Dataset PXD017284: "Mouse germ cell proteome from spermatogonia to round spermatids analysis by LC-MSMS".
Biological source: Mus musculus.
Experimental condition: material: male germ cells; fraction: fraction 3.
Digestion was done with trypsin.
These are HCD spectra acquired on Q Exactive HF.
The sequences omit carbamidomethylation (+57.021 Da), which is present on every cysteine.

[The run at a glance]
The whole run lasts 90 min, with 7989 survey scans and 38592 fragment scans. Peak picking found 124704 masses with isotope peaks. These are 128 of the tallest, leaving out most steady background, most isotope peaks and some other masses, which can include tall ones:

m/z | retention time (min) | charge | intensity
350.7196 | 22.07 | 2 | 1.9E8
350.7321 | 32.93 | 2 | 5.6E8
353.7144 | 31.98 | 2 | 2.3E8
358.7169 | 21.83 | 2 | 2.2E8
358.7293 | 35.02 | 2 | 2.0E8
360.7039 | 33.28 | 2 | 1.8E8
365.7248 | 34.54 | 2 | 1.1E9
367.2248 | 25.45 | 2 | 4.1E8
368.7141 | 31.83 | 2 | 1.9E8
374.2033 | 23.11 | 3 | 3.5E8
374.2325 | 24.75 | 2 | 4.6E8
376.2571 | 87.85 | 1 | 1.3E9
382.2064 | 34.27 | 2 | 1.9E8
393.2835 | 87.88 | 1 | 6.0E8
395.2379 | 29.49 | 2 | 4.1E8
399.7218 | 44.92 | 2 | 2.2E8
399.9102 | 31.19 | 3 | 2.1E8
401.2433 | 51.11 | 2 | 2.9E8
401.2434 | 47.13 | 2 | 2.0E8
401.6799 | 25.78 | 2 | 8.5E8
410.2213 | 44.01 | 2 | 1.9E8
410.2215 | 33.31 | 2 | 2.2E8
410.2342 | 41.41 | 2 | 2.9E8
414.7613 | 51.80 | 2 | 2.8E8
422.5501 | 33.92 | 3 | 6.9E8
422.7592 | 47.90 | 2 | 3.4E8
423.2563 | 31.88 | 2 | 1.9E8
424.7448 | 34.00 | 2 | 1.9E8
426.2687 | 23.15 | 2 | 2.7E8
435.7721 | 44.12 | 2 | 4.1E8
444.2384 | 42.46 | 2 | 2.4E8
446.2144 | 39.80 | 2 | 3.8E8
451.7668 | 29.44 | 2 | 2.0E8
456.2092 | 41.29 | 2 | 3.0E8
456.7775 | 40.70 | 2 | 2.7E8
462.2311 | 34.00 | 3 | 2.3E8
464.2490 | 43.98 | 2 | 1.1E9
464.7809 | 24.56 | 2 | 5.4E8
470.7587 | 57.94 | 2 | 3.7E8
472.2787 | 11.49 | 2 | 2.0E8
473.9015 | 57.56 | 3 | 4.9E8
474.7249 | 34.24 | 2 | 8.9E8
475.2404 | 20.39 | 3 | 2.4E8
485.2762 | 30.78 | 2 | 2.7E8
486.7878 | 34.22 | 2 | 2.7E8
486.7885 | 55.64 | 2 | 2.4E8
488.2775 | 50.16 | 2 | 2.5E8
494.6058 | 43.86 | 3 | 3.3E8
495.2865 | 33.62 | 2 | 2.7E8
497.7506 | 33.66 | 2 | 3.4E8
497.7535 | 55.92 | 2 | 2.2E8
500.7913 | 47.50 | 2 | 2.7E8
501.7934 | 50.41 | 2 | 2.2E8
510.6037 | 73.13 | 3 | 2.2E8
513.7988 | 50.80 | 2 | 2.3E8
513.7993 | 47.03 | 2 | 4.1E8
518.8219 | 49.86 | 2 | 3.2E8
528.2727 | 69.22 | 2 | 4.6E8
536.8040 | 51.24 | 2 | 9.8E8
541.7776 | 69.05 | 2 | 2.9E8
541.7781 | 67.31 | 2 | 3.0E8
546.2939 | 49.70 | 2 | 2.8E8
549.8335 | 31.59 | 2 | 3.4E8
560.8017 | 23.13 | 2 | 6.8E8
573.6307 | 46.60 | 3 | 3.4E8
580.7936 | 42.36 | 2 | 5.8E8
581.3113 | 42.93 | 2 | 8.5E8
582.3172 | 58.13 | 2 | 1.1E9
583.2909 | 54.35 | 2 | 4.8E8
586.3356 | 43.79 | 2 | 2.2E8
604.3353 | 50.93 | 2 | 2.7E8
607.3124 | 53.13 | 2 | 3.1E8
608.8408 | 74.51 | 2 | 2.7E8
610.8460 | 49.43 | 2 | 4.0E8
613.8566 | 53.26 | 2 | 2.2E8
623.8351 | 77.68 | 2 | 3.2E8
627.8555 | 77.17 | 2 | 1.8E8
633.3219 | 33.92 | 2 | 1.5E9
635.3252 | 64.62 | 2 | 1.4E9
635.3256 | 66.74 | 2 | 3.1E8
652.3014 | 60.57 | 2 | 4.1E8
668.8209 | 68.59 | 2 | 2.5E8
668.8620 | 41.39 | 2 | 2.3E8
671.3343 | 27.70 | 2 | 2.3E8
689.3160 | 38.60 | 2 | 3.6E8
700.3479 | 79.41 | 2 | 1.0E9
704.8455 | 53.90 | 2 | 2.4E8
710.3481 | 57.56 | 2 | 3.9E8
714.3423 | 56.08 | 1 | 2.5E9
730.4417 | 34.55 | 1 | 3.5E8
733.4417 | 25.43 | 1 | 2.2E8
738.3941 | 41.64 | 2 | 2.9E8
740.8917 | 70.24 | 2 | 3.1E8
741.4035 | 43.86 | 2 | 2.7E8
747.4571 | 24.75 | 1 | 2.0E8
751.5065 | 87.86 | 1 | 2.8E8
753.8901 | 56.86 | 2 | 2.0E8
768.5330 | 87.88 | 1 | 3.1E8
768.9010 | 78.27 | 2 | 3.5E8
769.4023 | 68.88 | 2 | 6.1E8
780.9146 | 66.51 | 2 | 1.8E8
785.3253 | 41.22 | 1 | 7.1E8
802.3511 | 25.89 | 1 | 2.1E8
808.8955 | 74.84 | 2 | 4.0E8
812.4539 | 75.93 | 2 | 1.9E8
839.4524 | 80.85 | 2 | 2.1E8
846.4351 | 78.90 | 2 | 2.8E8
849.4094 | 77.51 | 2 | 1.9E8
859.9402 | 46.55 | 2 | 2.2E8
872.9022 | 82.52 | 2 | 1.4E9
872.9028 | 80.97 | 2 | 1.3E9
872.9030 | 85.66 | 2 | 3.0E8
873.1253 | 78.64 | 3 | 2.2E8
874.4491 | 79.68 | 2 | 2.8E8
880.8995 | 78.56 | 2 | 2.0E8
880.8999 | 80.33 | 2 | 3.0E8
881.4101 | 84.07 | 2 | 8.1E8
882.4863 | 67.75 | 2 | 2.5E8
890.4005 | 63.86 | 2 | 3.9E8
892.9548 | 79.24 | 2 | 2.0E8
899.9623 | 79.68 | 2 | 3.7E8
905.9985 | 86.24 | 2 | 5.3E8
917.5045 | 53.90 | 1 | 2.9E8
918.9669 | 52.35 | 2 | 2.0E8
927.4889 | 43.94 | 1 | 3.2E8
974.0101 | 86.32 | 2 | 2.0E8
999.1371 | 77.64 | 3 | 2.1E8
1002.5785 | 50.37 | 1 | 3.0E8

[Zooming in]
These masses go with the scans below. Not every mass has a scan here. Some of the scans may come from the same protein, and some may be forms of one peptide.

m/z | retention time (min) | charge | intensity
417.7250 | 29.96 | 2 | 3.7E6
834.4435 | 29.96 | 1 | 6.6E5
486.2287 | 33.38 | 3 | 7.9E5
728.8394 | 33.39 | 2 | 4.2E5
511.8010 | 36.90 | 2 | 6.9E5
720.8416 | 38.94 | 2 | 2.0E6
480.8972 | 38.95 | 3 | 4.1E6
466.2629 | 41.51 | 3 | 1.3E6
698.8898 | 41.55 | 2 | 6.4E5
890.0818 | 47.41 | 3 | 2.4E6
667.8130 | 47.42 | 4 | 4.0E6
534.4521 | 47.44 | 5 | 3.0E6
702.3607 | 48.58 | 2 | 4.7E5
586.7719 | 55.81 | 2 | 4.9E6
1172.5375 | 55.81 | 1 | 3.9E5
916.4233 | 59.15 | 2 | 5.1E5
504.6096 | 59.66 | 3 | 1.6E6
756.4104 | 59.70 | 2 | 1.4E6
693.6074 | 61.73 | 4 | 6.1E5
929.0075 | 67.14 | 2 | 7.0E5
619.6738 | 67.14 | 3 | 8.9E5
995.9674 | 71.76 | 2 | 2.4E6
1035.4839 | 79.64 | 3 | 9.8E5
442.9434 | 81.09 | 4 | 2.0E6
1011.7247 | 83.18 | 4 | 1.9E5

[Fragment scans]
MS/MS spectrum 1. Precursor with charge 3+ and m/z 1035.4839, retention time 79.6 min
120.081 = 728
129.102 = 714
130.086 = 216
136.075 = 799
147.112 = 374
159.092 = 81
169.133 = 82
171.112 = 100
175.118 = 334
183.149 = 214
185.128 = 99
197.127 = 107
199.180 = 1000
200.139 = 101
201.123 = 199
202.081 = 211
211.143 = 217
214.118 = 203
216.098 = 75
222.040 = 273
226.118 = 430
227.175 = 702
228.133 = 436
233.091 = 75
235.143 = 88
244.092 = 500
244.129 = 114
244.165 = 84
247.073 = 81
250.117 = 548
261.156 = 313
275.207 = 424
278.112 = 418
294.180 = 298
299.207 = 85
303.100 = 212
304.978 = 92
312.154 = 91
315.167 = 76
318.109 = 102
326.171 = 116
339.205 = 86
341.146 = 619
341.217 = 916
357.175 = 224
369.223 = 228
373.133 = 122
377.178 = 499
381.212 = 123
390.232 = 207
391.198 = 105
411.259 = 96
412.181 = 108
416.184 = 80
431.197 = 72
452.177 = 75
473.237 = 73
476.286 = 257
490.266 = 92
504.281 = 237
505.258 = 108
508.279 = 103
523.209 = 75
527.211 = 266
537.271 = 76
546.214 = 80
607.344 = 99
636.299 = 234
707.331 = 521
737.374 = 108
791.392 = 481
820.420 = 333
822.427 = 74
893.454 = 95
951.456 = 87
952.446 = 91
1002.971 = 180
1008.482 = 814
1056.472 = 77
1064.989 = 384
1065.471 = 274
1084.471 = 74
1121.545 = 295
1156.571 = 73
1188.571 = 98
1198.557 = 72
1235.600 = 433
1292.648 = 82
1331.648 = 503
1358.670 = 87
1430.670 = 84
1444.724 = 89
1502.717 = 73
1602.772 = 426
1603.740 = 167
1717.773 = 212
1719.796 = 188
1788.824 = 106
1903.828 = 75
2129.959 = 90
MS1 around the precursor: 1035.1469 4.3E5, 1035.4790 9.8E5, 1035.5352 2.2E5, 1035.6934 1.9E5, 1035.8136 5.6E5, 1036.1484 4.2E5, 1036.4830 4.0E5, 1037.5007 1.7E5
Ranking:
1) LLNYVNEEPQDAN[+0.9840]GYFNLGMLAMDDKK selected as M+1 (prob. 90%)
From: Protein O-mannosyl-transferase TMTC3 (Tmtc3, Q8BRH0)
Fragment assignments: immonium F = 120.081 | y1-H2O = 129.102 | y1-NH3 = 130.086 | immonium Y = 136.075 | y1 = 147.112 | int. LG = 171.112 | int. LA = 185.128 | a2 = 199.180 | int. LN-CO = 200.139 | int. VN = 214.118 | int. NE-CO = 216.098 | int. PQ = 226.118 | b2 = 227.175 | int. LN = 228.133 | int. NE = 244.092 | y4-H2O²⁺ = 244.129 | int. MD = 247.073 | int. NY-CO = 250.117 | y2 = 275.207 | int. NY = 278.112 | int. AMD = 318.109 | int. PQD = 341.146 | b3 = 341.217 | int. NEE = 373.133 | int. NYV = 377.178 | y3 = 390.232 | int. LNY = 391.198 | int. PQDA = 412.181 | int. LAMD = 431.197 | a4 = 476.286 | int. LNYV = 490.266 | b4 = 504.281 | y4 = 505.258 | y5 = 636.299 | y6 = 707.331 | y7 = 820.420 | y8 = 951.456 | y9 = 1008.482 | y19-NH3²⁺ = 1056.472 | y19²⁺ = 1064.989 | y11 = 1235.600 | y14 = 1602.772 | y15 = 1717.773 | y16 = 1788.824 | y17 = 1903.828

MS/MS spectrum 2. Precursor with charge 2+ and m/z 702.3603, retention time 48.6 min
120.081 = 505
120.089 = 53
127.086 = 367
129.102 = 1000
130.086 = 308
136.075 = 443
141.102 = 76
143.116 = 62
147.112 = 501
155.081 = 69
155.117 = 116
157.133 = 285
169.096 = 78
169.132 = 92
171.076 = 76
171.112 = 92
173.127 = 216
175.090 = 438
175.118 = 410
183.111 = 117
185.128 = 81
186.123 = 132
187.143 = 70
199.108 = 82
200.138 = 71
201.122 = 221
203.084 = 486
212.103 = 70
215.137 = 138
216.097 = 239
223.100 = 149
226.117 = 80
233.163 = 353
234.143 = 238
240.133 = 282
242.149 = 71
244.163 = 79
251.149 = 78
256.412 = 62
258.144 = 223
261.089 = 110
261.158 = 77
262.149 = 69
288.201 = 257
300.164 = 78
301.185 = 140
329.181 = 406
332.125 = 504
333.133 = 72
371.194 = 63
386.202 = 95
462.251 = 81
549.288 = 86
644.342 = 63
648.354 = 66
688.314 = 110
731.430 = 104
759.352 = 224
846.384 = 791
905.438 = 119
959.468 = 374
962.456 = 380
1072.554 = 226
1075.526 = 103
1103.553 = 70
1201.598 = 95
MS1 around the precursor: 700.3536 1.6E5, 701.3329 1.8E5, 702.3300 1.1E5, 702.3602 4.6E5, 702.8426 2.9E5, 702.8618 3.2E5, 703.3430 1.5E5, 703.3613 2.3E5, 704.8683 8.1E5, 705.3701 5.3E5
Ranking:
1) ISGAIGPCVSLN[+0.9840]SK (prob. 95%)
From: Protein transport protein Sec23A (Sec23a, Q01405)
Fragment assignments: y1-H2O = 129.102 | y1-NH3 = 130.086 | y1 = 147.112 | a2 = 173.127 | b2-H2O = 183.111 | b2 = 201.122 | int. SGA = 216.097 | y2 = 234.143 | b3-H2O = 240.133 | int. GAI = 242.149 | b3 = 258.144 | a4 = 301.185 | b4 = 329.181 | y4 = 462.251 | y5 = 549.288 | y6 = 648.354 | y8 = 905.438 | y9 = 962.456

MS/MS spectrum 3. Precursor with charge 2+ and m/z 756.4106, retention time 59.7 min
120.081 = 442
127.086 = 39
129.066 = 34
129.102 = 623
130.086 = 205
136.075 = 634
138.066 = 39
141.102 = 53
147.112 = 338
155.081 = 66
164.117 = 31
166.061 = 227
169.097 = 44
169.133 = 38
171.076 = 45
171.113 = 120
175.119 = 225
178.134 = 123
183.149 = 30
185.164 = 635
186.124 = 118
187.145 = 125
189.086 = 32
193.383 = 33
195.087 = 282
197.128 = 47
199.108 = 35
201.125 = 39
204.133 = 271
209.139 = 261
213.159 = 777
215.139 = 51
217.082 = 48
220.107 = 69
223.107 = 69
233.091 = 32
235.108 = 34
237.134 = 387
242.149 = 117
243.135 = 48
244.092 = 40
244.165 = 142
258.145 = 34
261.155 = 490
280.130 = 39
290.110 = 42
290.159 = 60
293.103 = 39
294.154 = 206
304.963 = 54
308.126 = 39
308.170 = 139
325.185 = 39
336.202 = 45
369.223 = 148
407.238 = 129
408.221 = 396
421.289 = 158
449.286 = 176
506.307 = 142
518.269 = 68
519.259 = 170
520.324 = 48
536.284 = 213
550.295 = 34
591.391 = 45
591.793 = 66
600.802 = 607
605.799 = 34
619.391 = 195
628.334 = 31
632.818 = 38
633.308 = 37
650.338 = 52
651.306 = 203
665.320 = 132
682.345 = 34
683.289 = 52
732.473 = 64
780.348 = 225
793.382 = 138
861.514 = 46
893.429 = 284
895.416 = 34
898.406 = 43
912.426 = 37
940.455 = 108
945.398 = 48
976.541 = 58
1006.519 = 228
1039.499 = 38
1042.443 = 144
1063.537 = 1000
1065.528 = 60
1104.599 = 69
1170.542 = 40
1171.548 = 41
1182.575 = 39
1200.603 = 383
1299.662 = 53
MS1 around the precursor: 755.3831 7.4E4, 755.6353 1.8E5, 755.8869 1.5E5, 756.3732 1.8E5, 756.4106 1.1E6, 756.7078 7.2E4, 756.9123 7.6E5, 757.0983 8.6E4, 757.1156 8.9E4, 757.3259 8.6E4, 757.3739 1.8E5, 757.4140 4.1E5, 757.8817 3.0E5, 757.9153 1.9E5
Ranking:
1) LVVHGLLEDQFGGK (prob. 99%)
From: HECT-type E3 ubiquitin transferase (Herc1, E9PZP8)
Fragment assignments: immonium F = 120.081 | y1-H2O = 129.102 | y1-NH3 = 130.086 | y1 = 147.112 | int. GL = 171.113 | a2 = 185.164 | y2-H2O = 186.124 | int. HG = 195.087 | y2 = 204.133 | int. VH-CO = 209.139 | b2 = 213.159 | int. LE-CO = 215.139 | int. VH = 237.134 | int. LE = 243.135 | int. DQ = 244.092 | y3 = 261.155 | int. VHG = 294.154 | int. HGL = 308.170 | int. VVH = 336.202 | int. VHGL = 407.238 | y4 = 408.221 | a4 = 421.289 | b4 = 449.286 | b5 = 506.307 | y5-NH3 = 519.259 | y5 = 536.284 | a6 = 591.391 | y11-H2O²⁺ = 591.793 | y11²⁺ = 600.802 | b6 = 619.391 | y12²⁺ = 650.338 | y6 = 651.306 | b7 = 732.473 | y7 = 780.348 | b8 = 861.514 | y8 = 893.429 | b9 = 976.541 | y9 = 1006.519 | y10 = 1063.537 | b10 = 1104.599 | y11-H2O = 1182.575 | y11 = 1200.603 | y12 = 1299.662

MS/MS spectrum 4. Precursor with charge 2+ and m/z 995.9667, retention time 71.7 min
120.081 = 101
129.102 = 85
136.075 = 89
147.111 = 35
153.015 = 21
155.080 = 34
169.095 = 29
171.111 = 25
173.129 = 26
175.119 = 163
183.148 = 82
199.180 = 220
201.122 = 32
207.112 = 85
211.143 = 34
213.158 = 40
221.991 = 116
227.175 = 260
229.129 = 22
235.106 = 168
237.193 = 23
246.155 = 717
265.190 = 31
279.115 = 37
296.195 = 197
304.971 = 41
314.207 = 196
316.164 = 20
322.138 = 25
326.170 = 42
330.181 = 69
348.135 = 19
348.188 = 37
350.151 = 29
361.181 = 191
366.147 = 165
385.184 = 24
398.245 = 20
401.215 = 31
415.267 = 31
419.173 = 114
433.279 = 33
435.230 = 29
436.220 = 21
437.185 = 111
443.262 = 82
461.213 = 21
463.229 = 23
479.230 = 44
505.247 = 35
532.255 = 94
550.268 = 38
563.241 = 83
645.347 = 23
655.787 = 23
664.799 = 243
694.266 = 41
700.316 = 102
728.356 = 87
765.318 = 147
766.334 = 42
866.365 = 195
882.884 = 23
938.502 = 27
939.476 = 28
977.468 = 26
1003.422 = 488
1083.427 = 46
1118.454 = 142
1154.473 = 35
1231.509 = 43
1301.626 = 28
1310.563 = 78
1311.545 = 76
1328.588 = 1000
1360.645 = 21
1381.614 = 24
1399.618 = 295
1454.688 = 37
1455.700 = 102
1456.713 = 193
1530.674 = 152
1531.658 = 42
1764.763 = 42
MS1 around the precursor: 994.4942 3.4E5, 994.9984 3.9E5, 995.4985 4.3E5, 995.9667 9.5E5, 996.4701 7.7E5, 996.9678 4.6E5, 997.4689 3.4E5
Ranking:
1) LLSFMAPIDHTAMSDDAR (prob. 99%)
From: Protein AATF (Aatf, Q9JKX4)
Fragment assignments: immonium F = 120.081 | int. AP = 169.095 | int. LS-CO = 173.129 | y1 = 175.119 | int. PI-CO = 183.148 | a2 = 199.180 | int. LS = 201.122 | int. SF-CO = 207.112 | int. PI = 211.143 | b2 = 227.175 | y2-NH3 = 229.129 | int. SF = 235.106 | y2 = 246.155 | int. FM = 279.115 | b3-H2O = 296.195 | b3 = 314.207 | int. PID = 326.170 | int. LSF-H2O = 330.181 | int. SFM-H2O = 348.135 | int. LSF = 348.188 | int. FMA = 350.151 | y3 = 361.181 | int. SFM = 366.147 | int. SFMA = 437.185 | b4-H2O = 443.262 | int. PIDH = 463.229 | int. LSFM = 479.230 | y5 = 563.241 | b6-H2O = 645.347 | y12-H2O²⁺ = 655.787 | y12²⁺ = 664.799 | y13²⁺ = 700.316 | y7 = 765.318 | y8 = 866.365 | y16²⁺ = 882.884 | y9 = 1003.422 | y10 = 1118.454 | y12 = 1328.588 | y13-H2O = 1381.614 | y13 = 1399.618 | y14 = 1530.674 | y16 = 1764.763

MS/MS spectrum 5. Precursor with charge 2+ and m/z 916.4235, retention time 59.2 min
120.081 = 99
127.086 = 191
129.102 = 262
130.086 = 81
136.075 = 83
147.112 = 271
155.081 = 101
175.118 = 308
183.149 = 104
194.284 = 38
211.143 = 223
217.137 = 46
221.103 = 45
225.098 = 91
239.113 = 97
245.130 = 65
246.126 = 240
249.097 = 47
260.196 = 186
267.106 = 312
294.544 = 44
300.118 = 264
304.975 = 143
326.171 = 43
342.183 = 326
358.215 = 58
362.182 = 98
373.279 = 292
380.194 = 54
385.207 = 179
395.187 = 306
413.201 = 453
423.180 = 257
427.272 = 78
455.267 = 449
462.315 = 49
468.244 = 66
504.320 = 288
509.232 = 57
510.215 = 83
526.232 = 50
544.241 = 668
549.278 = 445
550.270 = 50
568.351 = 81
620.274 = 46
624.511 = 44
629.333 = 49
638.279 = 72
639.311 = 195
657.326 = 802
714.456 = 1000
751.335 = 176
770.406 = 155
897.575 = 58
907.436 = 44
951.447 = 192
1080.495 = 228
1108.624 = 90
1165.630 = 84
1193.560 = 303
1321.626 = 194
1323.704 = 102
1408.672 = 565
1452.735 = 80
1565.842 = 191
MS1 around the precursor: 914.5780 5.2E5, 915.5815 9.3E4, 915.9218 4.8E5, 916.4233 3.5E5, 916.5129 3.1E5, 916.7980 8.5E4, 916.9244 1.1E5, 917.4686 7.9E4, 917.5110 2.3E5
Ranking:
1) GPMHSQLESLSDSWTR selected as M+1 (prob. 99%)
From: HECT-type E3 ubiquitin transferase (Herc1, E9PZP8)
Fragment assignments: a2 = 127.086 | b2 = 155.081 | y1 = 175.118 | a4 = 395.187 | b4 = 423.180 | b5 = 510.215 | y4 = 549.278 | b6 = 638.279 | y6 = 751.335 | y8 = 951.447 | b10 = 1080.495 | y10 = 1193.560 | y11 = 1321.626 | y12 = 1408.672

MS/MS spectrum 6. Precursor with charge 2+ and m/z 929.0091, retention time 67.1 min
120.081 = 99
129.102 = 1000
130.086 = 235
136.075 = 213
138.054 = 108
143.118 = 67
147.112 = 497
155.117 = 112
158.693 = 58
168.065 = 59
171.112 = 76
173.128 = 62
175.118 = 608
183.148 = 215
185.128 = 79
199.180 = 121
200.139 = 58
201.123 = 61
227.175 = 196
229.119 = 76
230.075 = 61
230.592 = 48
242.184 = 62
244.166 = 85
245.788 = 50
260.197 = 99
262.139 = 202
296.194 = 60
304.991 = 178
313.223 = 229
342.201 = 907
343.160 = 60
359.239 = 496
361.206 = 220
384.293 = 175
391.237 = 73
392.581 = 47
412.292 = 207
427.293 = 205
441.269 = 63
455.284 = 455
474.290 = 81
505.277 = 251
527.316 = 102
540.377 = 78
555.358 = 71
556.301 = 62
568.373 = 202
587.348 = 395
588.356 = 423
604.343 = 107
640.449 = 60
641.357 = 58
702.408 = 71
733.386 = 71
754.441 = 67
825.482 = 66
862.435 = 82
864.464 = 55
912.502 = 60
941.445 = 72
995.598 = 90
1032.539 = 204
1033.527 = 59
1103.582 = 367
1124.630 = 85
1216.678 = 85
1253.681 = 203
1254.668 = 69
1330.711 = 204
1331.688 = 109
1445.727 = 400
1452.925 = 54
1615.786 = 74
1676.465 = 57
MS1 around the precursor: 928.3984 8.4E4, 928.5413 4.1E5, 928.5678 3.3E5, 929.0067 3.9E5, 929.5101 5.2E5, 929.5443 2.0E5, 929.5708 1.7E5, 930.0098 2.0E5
Ranking:
1) KLAVN[+0.9840]NIAGIEEVNMIK (prob. 90%)
2) KLAVNN[+0.9840]IAGIEEVNMIK (prob. 5%)
The fragments leave the site open.
From: Transcription factor BTF3 homolog 4 (Btf3l4, Q9CQH7)
Fragment assignments, assuming the first: y1-H2O = 129.102 | y1-NH3 = 130.086 | y1 = 147.112 | b2 = 242.184 | y2 = 260.197 | b3-NH3 = 296.194 | b3 = 313.223 | int. N[+0.9840]NI = 343.160 | a4 = 384.293 | y3 = 391.237 | b4 = 412.292 | y4 = 505.277 | b5 = 527.316 | y5 = 604.343 | b6 = 641.357 | y6 = 733.386 | b7 = 754.441 | b8 = 825.482 | y7 = 862.435 | b10 = 995.598 | y9 = 1032.539 | y10 = 1103.582 | b11 = 1124.630 | y11 = 1216.678 | b12 = 1253.681 | y12 = 1330.711 | y13 = 1445.727

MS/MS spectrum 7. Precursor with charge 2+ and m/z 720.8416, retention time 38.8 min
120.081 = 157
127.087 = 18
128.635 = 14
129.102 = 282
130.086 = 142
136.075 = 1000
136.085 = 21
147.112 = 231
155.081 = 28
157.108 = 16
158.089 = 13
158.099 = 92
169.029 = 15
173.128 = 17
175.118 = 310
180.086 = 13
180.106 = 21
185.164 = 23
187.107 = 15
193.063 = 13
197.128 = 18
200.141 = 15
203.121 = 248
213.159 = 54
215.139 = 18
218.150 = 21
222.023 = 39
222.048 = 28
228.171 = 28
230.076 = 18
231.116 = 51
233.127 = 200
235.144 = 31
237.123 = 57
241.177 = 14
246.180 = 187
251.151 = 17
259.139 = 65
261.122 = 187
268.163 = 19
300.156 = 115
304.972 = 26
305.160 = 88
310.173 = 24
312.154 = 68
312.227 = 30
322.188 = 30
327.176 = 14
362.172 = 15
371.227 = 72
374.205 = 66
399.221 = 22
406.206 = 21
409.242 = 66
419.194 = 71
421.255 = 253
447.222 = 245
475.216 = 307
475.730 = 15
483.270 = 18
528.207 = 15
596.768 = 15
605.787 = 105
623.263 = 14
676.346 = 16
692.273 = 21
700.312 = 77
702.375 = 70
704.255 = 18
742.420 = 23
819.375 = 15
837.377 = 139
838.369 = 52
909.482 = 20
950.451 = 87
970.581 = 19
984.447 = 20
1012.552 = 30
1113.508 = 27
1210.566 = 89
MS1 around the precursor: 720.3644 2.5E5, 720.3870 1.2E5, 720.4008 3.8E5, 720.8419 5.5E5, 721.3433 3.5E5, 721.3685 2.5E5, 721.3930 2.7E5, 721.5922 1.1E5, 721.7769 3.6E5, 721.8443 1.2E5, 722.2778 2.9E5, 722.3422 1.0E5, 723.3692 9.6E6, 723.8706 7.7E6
Ranking:
1) MVPYLHSDSTYK (prob. 99%)
From: tRNA (guanine(10)-N(2))-methyltransferase TRMT11 (Trmt11, Q9CWH5)
Fragment assignments: y1-H2O = 129.102 | y1-NH3 = 130.086 | immonium Y = 136.075 | y1 = 147.112 | a2 = 203.121 | b2 = 231.116 | y2 = 310.173 | int. PYL = 374.205 | y7²⁺ = 419.194 | y8²⁺ = 475.730 | y10²⁺ = 605.787 | y6 = 700.312 | y7 = 837.377 | y8 = 950.451 | y9 = 1113.508 | y10 = 1210.566

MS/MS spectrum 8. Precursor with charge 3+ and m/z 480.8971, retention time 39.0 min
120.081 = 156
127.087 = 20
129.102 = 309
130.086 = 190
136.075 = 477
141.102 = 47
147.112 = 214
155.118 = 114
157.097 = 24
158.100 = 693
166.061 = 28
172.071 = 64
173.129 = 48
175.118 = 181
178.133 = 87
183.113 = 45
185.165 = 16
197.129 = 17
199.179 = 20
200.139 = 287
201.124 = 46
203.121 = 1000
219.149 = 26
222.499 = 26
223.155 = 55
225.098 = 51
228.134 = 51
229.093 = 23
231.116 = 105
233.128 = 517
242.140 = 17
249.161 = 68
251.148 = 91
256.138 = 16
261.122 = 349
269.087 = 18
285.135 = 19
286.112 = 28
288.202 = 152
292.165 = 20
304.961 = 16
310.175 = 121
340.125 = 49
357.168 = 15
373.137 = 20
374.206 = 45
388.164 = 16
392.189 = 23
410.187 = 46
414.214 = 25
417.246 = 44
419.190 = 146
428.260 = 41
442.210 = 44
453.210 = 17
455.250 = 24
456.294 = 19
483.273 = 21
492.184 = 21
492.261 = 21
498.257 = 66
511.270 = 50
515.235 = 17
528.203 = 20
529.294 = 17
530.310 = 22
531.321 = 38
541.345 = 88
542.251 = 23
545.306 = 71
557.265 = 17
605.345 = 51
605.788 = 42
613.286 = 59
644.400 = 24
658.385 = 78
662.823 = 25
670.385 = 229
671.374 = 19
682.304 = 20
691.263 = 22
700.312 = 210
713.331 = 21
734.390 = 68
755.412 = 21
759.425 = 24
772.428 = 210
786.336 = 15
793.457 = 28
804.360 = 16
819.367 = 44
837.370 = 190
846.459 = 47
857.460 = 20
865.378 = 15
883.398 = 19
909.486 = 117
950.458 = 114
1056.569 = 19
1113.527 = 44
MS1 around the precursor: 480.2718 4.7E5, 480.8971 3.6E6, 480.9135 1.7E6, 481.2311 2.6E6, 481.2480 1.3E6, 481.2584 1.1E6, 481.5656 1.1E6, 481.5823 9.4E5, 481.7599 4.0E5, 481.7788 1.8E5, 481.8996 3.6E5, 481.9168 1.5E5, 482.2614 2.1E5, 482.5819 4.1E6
Same neutral mass as scan 7, at another charge and at about the same time. Recurring here: scan 7's y1, y2, y6, y7, y7²⁺, y8, y9 and y10²⁺.
Ranking:
1) MVPYLHSDSTYK (prob. 99%)
From: tRNA (guanine(10)-N(2))-methyltransferase TRMT11 (Trmt11, Q9CWH5)
Fragment assignments: y1-H2O = 129.102 | y1-NH3 = 130.086 | immonium Y = 136.075 | y1 = 147.112 | a2 = 203.121 | b2 = 231.116 | y2-H2O = 292.165 | y2 = 310.175 | int. HSD = 340.125 | int. PYL = 374.206 | y7-H2O²⁺ = 410.187 | int. YLH = 414.214 | y7²⁺ = 419.190 | int. LHSD = 453.210 | y4 = 498.257 | y9²⁺ = 557.265 | y10²⁺ = 605.788 | y5 = 613.286 | y6-H2O = 682.304 | y6 = 700.312 | y7-H2O = 819.367 | y7 = 837.370 | y8 = 950.458 | y9 = 1113.527

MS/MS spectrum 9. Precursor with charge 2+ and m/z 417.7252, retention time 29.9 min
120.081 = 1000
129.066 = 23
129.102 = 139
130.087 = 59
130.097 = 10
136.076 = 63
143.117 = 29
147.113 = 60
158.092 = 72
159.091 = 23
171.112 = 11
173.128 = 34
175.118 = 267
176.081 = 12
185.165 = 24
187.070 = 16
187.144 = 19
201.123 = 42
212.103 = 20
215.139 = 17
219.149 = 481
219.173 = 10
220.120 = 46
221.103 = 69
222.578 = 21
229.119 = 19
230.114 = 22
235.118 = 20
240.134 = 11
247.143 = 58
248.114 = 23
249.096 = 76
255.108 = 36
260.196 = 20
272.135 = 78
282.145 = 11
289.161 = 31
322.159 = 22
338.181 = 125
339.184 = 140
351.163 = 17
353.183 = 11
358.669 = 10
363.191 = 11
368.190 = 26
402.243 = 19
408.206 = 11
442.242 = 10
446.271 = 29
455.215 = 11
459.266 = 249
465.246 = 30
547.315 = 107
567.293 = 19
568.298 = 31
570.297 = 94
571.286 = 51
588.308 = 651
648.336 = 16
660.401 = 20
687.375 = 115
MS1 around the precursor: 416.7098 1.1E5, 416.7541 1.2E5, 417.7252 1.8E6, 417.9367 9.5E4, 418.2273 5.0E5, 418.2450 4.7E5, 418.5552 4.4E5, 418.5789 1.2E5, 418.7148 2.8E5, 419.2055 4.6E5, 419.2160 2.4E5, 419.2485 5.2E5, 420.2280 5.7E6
Ranking:
1) FVEGLNR (prob. 99%)
From: GATOR1 complex protein DEPDC5 (Depdc5, P61460)
Fragment assignments: immonium F = 120.081 | int. GL-CO = 143.117 | y1-NH3 = 158.092 | int. GL = 171.112 | y1 = 175.118 | int. EG = 187.070 | int. VE-CO = 201.123 | a2 = 219.149 | int. VE = 229.119 | b2 = 247.143 | y2-NH3 = 272.135 | y2 = 289.161 | y3 = 402.243 | y4-NH3 = 442.242 | y4 = 459.266 | y5-H2O = 570.297 | y5-NH3 = 571.286 | y5 = 588.308 | y6 = 687.375

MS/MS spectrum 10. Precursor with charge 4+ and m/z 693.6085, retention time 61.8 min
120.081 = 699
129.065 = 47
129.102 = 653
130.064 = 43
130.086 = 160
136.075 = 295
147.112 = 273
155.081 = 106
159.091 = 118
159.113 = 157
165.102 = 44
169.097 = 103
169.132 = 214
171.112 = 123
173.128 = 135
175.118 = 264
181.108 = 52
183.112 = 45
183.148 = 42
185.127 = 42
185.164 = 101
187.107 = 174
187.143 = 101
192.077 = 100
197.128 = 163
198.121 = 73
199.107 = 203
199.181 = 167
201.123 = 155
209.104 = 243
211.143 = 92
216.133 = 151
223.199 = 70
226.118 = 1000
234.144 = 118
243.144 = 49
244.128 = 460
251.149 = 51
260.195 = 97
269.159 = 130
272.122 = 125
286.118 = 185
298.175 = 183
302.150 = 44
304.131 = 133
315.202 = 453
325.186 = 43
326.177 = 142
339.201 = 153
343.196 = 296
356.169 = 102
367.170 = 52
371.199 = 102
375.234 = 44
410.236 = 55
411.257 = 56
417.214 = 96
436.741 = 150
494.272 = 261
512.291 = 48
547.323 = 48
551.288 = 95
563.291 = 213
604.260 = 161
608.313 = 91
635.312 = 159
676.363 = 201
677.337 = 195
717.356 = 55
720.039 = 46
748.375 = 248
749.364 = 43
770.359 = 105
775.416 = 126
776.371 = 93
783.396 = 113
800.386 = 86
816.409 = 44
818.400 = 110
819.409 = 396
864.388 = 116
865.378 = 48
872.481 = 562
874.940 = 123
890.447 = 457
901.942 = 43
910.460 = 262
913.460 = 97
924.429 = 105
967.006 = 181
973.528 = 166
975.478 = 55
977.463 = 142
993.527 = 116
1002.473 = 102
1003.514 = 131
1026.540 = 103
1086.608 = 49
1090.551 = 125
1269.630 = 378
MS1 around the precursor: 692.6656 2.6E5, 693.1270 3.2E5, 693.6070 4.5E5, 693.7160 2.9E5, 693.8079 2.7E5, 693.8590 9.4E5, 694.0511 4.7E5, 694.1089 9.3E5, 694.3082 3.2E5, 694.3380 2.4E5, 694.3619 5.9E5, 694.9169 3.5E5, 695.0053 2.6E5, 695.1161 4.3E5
Ranking:
1) VSGVVGDPQLALSAAHPGLGEAHNPAGHL (prob. 99%)
From: Transcription factor E2-alpha (Tcf3, P15806)
Fragment assignments: a2 = 159.113 | b2-H2O = 169.097 | b2 = 187.107 | a3 = 216.133 | b3-H2O = 226.118 | b3 = 244.128 | y2-H2O = 251.149 | y2 = 269.159 | int. VGD = 272.122 | a4 = 315.202 | b4-H2O = 325.186 | y3 = 326.177 | int. PQL = 339.201 | b4 = 343.196 | int. SAAH = 367.170 | int. PQLA = 410.236 | y5 = 494.272 | y6 = 608.313 | y13²⁺ = 635.312 | y22³⁺ = 720.039 | y8 = 816.409 | y17²⁺ = 818.400 | y18²⁺ = 874.940 | y19-NH3²⁺ = 901.942 | y19²⁺ = 910.460 | y20²⁺ = 967.006 | y10 = 1002.473 | y13 = 1269.630
Probably mixed in: TPVLLM[+15.9949]LGQEDR, 2+, precursor 694.36. Ions: y1 = 175.118 | b2 = 199.107 | b3 = 298.175 | b4 = 411.257 | y7 = 864.388 | y8 = 977.463 | y9 = 1090.551

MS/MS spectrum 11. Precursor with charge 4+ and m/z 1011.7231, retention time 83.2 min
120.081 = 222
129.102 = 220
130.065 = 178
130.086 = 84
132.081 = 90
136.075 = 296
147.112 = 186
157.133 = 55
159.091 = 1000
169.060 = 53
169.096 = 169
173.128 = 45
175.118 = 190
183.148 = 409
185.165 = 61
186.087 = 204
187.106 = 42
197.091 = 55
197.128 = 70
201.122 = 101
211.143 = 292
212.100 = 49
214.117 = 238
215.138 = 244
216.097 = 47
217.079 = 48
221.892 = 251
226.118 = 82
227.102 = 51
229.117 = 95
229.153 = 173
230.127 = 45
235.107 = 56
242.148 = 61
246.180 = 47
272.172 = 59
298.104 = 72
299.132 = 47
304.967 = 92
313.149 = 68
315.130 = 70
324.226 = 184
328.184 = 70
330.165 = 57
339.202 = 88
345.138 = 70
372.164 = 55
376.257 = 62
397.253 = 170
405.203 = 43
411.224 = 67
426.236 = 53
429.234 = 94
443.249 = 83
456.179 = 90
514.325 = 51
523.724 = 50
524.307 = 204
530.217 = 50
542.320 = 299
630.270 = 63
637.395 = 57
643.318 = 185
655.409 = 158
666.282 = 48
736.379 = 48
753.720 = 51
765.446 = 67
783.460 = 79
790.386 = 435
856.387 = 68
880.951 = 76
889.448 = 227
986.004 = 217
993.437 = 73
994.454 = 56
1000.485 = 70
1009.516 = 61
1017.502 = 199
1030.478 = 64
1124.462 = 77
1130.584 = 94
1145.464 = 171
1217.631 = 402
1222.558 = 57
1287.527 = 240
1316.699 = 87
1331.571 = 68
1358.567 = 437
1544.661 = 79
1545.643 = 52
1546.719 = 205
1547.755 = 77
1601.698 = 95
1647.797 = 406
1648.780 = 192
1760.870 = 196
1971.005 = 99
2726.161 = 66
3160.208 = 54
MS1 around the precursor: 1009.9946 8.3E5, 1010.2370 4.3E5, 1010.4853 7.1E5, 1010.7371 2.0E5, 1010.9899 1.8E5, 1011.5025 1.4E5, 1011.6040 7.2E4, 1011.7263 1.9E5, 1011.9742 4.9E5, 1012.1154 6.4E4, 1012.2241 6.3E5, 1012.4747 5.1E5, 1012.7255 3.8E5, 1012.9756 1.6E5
Ranking:
1) VNPSQTHN[+0.9840]NMYAWGQESGAPILTDDVSLQVFMDHLK (prob. 50%)
2) VNPSQTHNN[+0.9840]MYAWGQESGAPILTDDVSLQVFMDHLK (prob. 45%)
The fragments leave the site open.
From: Protein transport protein Sec23A (Sec23a, Q01405)
Fragment assignments, assuming the first: immonium F = 120.081 | y1-H2O = 129.102 | y1-NH3 = 130.086 | immonium Y = 136.075 | y1 = 147.112 | immonium W = 159.091 | int. AP = 169.096 | int. SL-CO = 173.128 | int. PI-CO = 183.148 | int. GQ = 186.087 | int. VS = 187.106 | b2-NH3 = 197.091 | int. LT-H2O = 197.128 | int. SL = 201.122 | int. PI = 211.143 | int. NP = 212.100 | b2 = 214.117 | int. LT = 215.138 | int. SQ = 216.097 | int. ES = 217.079 | int. GAP = 226.118 | int. YA = 235.107 | int. LQ = 242.148 | int. NPS = 299.132 | int. PSQ = 313.149 | int. GQE = 315.130 | int. PIL = 324.226 | int. LTD = 330.165 | int. GAPI = 339.202 | int. QES = 345.138 | int. WGQ = 372.164 | y3 = 397.253 | int. ILTD = 443.249 | y5 = 643.318 | int. PSQTHN[+0.9840] = 666.282 | y6 = 790.386 | y15²⁺ = 880.951 | y7 = 889.448 | y17²⁺ = 986.004 | b9 = 993.437 | y8-NH3 = 1000.485 | y8 = 1017.502 | b10 = 1124.462 | y9 = 1130.584 | y10 = 1217.631 | b11 = 1287.527 | y11 = 1316.699 | b12 = 1358.567 | b13 = 1544.661 | y13 = 1546.719 | b14 = 1601.698 | y14 = 1647.797 | y15 = 1760.870 | y17 = 1971.005

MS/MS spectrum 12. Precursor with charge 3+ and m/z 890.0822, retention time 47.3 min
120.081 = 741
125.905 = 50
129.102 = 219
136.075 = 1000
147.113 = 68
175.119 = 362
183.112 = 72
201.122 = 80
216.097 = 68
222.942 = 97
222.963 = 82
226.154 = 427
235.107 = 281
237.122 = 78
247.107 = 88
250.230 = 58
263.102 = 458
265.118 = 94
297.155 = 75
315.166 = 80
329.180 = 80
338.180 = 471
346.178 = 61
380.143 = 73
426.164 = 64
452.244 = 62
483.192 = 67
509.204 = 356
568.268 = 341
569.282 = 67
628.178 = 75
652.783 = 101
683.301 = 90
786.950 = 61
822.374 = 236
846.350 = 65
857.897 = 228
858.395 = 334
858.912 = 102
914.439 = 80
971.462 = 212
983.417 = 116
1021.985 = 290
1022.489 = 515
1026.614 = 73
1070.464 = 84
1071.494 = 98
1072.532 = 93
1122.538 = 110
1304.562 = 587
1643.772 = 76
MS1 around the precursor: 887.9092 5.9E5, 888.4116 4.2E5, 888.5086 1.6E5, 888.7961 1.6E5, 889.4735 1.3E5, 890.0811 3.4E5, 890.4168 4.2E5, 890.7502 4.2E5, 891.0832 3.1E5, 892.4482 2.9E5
Ranking:
1) FDYTVTNLAGGPKPHSHYDTEYR (prob. 99%)
From: Lysophosphatidic acid phosphatase type 6 (Acp6, Q8BP40)
Fragment assignments: immonium F = 120.081 | immonium Y = 136.075 | y1 = 175.119 | int. TV-H2O = 183.112 | int. TV = 201.122 | int. TN = 216.097 | int. PK = 226.154 | a2 = 235.107 | int. YT-CO = 237.122 | int. YT-H2O = 247.107 | b2 = 263.102 | int. YT = 265.118 | int. VTN-H2O = 297.155 | int. VTN = 315.166 | int. TNL = 329.180 | y2 = 338.180 | int. DYT = 380.143 | b3 = 426.164 | b4-H2O = 509.204 | y4 = 568.268 | y10²⁺ = 652.783 | y5 = 683.301 | y14²⁺ = 822.374 | y15²⁺ = 857.897 | y15²⁺ isotope = 858.395 | y16²⁺ = 914.439 | y17²⁺ = 971.462 | y7 = 983.417 | y18²⁺ = 1021.985 | y18²⁺ isotope = 1022.489 | y10 = 1304.562

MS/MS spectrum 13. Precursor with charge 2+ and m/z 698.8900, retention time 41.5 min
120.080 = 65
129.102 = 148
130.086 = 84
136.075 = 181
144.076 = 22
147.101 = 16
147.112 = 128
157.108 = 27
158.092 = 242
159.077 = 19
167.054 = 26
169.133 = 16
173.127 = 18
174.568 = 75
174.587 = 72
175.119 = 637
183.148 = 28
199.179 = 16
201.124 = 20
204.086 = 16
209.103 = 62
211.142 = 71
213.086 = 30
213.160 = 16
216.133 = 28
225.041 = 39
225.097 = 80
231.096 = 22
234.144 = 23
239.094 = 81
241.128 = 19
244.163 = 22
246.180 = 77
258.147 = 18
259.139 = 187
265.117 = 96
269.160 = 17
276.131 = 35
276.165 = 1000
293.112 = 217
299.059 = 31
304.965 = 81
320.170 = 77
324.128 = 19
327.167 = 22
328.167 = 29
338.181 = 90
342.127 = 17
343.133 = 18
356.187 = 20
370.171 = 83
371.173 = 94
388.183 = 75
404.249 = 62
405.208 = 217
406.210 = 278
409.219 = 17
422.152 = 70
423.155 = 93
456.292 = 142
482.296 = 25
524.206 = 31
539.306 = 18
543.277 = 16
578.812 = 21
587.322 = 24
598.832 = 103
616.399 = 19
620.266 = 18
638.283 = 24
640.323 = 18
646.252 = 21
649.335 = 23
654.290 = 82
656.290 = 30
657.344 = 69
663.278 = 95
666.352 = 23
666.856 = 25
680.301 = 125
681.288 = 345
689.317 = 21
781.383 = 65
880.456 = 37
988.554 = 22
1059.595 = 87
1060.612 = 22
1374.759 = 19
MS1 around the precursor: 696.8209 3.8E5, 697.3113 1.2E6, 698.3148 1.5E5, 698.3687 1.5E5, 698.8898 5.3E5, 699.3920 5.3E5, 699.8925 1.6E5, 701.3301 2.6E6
Ranking:
1) LSHAN[+0.9840]SAVVLSAVK (prob. 85%)
From: AP-2 complex subunit beta (Ap2b1, Q9DBG3) (or a close relative)
Fragment assignments: y1-H2O = 129.102 | y1-NH3 = 130.086 | y1 = 147.112 | a2 = 173.127 | b2 = 201.124 | y2 = 246.180 | b3-H2O = 320.170 | b3 = 338.181 | y4 = 404.249 | b4 = 409.219 | y12²⁺ = 598.832 | y6 = 616.399 | b8 = 781.383 | b9 = 880.456 | y10 = 988.554 | y11 = 1059.595

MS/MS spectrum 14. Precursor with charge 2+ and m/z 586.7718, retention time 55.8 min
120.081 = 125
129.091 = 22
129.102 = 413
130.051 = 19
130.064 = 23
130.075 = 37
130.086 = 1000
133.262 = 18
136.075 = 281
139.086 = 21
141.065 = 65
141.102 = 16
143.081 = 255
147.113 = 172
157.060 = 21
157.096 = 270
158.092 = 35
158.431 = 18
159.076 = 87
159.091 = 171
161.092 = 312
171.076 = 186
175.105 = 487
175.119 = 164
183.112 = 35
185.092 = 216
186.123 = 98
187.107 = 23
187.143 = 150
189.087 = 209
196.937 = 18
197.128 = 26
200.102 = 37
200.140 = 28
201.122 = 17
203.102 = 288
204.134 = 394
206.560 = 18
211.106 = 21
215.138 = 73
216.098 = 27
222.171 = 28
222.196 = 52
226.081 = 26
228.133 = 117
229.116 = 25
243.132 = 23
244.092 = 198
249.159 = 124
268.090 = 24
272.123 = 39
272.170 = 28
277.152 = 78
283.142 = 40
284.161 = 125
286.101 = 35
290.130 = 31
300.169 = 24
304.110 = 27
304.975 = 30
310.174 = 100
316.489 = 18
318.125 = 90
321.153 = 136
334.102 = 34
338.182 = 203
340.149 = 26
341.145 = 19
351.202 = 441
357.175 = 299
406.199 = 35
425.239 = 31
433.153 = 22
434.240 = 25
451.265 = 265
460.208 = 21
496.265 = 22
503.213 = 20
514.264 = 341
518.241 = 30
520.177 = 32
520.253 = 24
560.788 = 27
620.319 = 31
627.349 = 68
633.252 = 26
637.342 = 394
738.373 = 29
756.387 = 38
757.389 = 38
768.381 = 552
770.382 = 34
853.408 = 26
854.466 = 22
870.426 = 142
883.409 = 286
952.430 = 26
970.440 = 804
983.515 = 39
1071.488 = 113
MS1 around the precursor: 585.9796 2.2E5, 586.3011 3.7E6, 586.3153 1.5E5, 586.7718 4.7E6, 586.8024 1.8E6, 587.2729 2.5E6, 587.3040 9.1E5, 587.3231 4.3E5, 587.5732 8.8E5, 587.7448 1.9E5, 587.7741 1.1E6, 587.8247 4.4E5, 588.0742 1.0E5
Ranking:
1) TTSDMWLYR (prob. 99%)
From: HECT-type E3 ubiquitin transferase (Herc1, E9PZP8)
Fragment assignments: immonium Y = 136.075 | y1-NH3 = 158.092 | immonium W = 159.091 | a2 = 175.105 | y1 = 175.119 | b2-H2O = 185.092 | b2 = 203.102 | b3-H2O = 272.123 | int. TSD-H2O = 286.101 | b3 = 290.130 | int. TSD = 304.110 | y2-NH3 = 321.153 | int. SDM = 334.102 | y2 = 338.182 | int. DMW = 433.153 | y3-NH3 = 434.240 | y3 = 451.265 | y4-NH3 = 620.319 | y4 = 637.342 | y5 = 768.381 | y6 = 883.409 | y7-H2O = 952.430 | y7 = 970.440 | y8 = 1071.488

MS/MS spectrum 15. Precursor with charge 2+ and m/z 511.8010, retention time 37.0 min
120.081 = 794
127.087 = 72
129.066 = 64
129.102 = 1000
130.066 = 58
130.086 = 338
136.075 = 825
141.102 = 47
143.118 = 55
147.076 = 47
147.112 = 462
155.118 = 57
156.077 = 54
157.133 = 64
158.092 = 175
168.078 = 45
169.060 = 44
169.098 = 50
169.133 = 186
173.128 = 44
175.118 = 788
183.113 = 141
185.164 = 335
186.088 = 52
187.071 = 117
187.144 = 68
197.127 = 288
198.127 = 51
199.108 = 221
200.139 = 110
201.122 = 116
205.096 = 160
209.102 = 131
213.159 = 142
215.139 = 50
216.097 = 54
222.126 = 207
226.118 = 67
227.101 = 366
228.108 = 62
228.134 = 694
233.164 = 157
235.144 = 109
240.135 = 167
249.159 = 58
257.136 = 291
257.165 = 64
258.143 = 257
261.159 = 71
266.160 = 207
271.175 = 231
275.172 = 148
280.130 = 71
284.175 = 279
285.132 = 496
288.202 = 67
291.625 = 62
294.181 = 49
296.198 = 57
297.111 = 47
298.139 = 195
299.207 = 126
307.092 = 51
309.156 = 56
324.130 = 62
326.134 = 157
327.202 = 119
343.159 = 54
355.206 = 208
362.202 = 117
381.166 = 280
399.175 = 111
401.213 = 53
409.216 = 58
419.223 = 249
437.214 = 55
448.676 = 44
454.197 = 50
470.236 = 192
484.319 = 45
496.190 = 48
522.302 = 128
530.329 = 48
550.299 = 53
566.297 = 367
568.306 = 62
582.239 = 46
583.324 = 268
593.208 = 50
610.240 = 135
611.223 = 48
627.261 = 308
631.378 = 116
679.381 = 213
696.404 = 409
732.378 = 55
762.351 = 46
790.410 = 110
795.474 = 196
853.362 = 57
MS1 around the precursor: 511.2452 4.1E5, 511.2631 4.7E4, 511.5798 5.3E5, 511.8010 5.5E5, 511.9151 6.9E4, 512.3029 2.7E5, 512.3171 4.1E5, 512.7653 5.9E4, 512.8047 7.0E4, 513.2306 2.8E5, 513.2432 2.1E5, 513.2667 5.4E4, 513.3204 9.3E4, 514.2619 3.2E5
Ranking:
1) GGIVLIDAHK (prob. 99%)
From: HECT-type E3 ubiquitin transferase (Herc1, E9PZP8)
Fragment assignments: y1-H2O = 129.102 | y1-NH3 = 130.086 | y1 = 147.112 | a3 = 200.139 | b3 = 228.134 | y2-H2O = 266.160 | y2 = 284.175 | a4 = 299.207 | int. DAH = 324.130 | b4 = 327.202 | y3 = 355.206 | int. IDAH = 437.214 | y4 = 470.236 | y5-NH3 = 566.297 | y5 = 583.324 | y6-NH3 = 679.381 | y6 = 696.404 | y7 = 795.474

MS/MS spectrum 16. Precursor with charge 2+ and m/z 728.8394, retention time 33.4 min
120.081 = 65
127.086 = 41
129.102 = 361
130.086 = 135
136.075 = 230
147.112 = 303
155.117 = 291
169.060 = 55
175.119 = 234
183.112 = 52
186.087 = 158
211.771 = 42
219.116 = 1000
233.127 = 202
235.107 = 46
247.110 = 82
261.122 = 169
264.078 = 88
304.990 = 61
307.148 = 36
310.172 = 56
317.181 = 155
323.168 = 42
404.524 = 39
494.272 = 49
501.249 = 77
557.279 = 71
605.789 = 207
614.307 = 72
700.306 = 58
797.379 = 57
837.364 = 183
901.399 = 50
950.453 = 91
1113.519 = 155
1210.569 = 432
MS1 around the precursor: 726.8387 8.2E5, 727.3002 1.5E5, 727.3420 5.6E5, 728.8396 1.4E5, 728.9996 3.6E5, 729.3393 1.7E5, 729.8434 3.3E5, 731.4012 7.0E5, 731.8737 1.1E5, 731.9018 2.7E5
Relative to scan 8, this peptide measures about 15.99 Da heavier. The peaks in common include scan 8's y1, y2, y6, y7, y8, y9 and y10²⁺. Shifted by that mass: that scan's b2 to 247.110.
Ranking:
1) M[+15.9949]VPYLHSDSTYK (prob. 99%)
From: tRNA (guanine(10)-N(2))-methyltransferase TRMT11 (Trmt11, Q9CWH5)
Fragment assignments: y1-H2O = 129.102 | y1-NH3 = 130.086 | immonium Y = 136.075 | y1 = 147.112 | b2-CH4SO = 183.112 | a2 = 219.116 | int. PY-CO = 233.127 | b2 = 247.110 | int. PY = 261.122 | y2 = 310.172 | y10²⁺ = 605.789 | y6 = 700.306 | y7 = 837.364 | y8 = 950.453 | y9 = 1113.519 | y10 = 1210.569

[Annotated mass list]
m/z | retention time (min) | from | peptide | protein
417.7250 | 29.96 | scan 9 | FVEGLNR | Depdc5
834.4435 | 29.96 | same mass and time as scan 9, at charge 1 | FVEGLNR | Depdc5
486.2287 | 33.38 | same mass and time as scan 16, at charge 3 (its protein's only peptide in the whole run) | M[+15.9949]VPYLHSDSTYK | Trmt11 (rests on one peptide)
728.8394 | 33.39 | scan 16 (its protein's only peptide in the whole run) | M[+15.9949]VPYLHSDSTYK | Trmt11 (rests on one peptide)
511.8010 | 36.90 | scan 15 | GGIVLIDAHK | Herc1
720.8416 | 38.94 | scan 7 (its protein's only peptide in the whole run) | MVPYLHSDSTYK | Trmt11 (rests on one peptide)
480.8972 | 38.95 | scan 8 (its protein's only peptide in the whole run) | MVPYLHSDSTYK | Trmt11 (rests on one peptide)
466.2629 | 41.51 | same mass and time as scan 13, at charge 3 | LSHAN[+0.9840]SAVVLSAVK | Ap2b1 (or a close relative)
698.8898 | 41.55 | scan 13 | LSHAN[+0.9840]SAVVLSAVK | Ap2b1 (or a close relative)
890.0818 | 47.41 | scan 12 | FDYTVTNLAGGPKPHSHYDTEYR | Acp6
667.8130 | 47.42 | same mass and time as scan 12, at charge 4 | FDYTVTNLAGGPKPHSHYDTEYR | Acp6
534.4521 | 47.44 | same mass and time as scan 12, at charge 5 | FDYTVTNLAGGPKPHSHYDTEYR | Acp6
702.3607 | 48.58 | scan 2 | ISGAIGPCVSLN[+0.9840]SK | Sec23a
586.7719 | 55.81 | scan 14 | TTSDMWLYR | Herc1
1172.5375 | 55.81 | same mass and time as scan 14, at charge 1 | TTSDMWLYR | Herc1
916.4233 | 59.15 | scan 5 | GPMHSQLESLSDSWTR selected as M+1 | Herc1
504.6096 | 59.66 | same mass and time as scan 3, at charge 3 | LVVHGLLEDQFGGK | Herc1
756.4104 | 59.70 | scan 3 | LVVHGLLEDQFGGK | Herc1
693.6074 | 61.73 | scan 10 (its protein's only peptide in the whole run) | VSGVVGDPQLALSAAHPGLGEAHNPAGHL | Tcf3 (rests on one peptide)
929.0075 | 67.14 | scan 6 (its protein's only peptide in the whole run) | KLAVN[+0.9840]NIAGIEEVNMIK (site uncertain) | Btf3l4 (rests on one peptide)
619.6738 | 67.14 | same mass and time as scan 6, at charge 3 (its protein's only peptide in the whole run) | KLAVN[+0.9840]NIAGIEEVNMIK (site uncertain) | Btf3l4 (rests on one peptide)
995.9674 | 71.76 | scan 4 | LLSFMAPIDHTAMSDDAR | Aatf
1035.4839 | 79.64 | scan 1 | LLNYVNEEPQDAN[+0.9840]GYFNLGMLAMDDKK selected as M+1 | Tmtc3
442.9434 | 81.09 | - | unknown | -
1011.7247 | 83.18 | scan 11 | VNPSQTHN[+0.9840]NMYAWGQESGAPILTDDVSLQVFMDHLK (site uncertain) | Sec23a

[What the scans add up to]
- Scans 2 and 11: 2 peptides of Protein transport protein Sec23A (Sec23a, Q01405). These scans cover residues 416-429 and 722-757 of its 765 residues.
- Scans 3, 5, 14 and 15: 4 peptides of HECT-type E3 ubiquitin transferase (Herc1, E9PZP8). These scans cover residues 1546-1561, 2102-2110, 2597-2610 and 3615-3624 of its 4859 residues.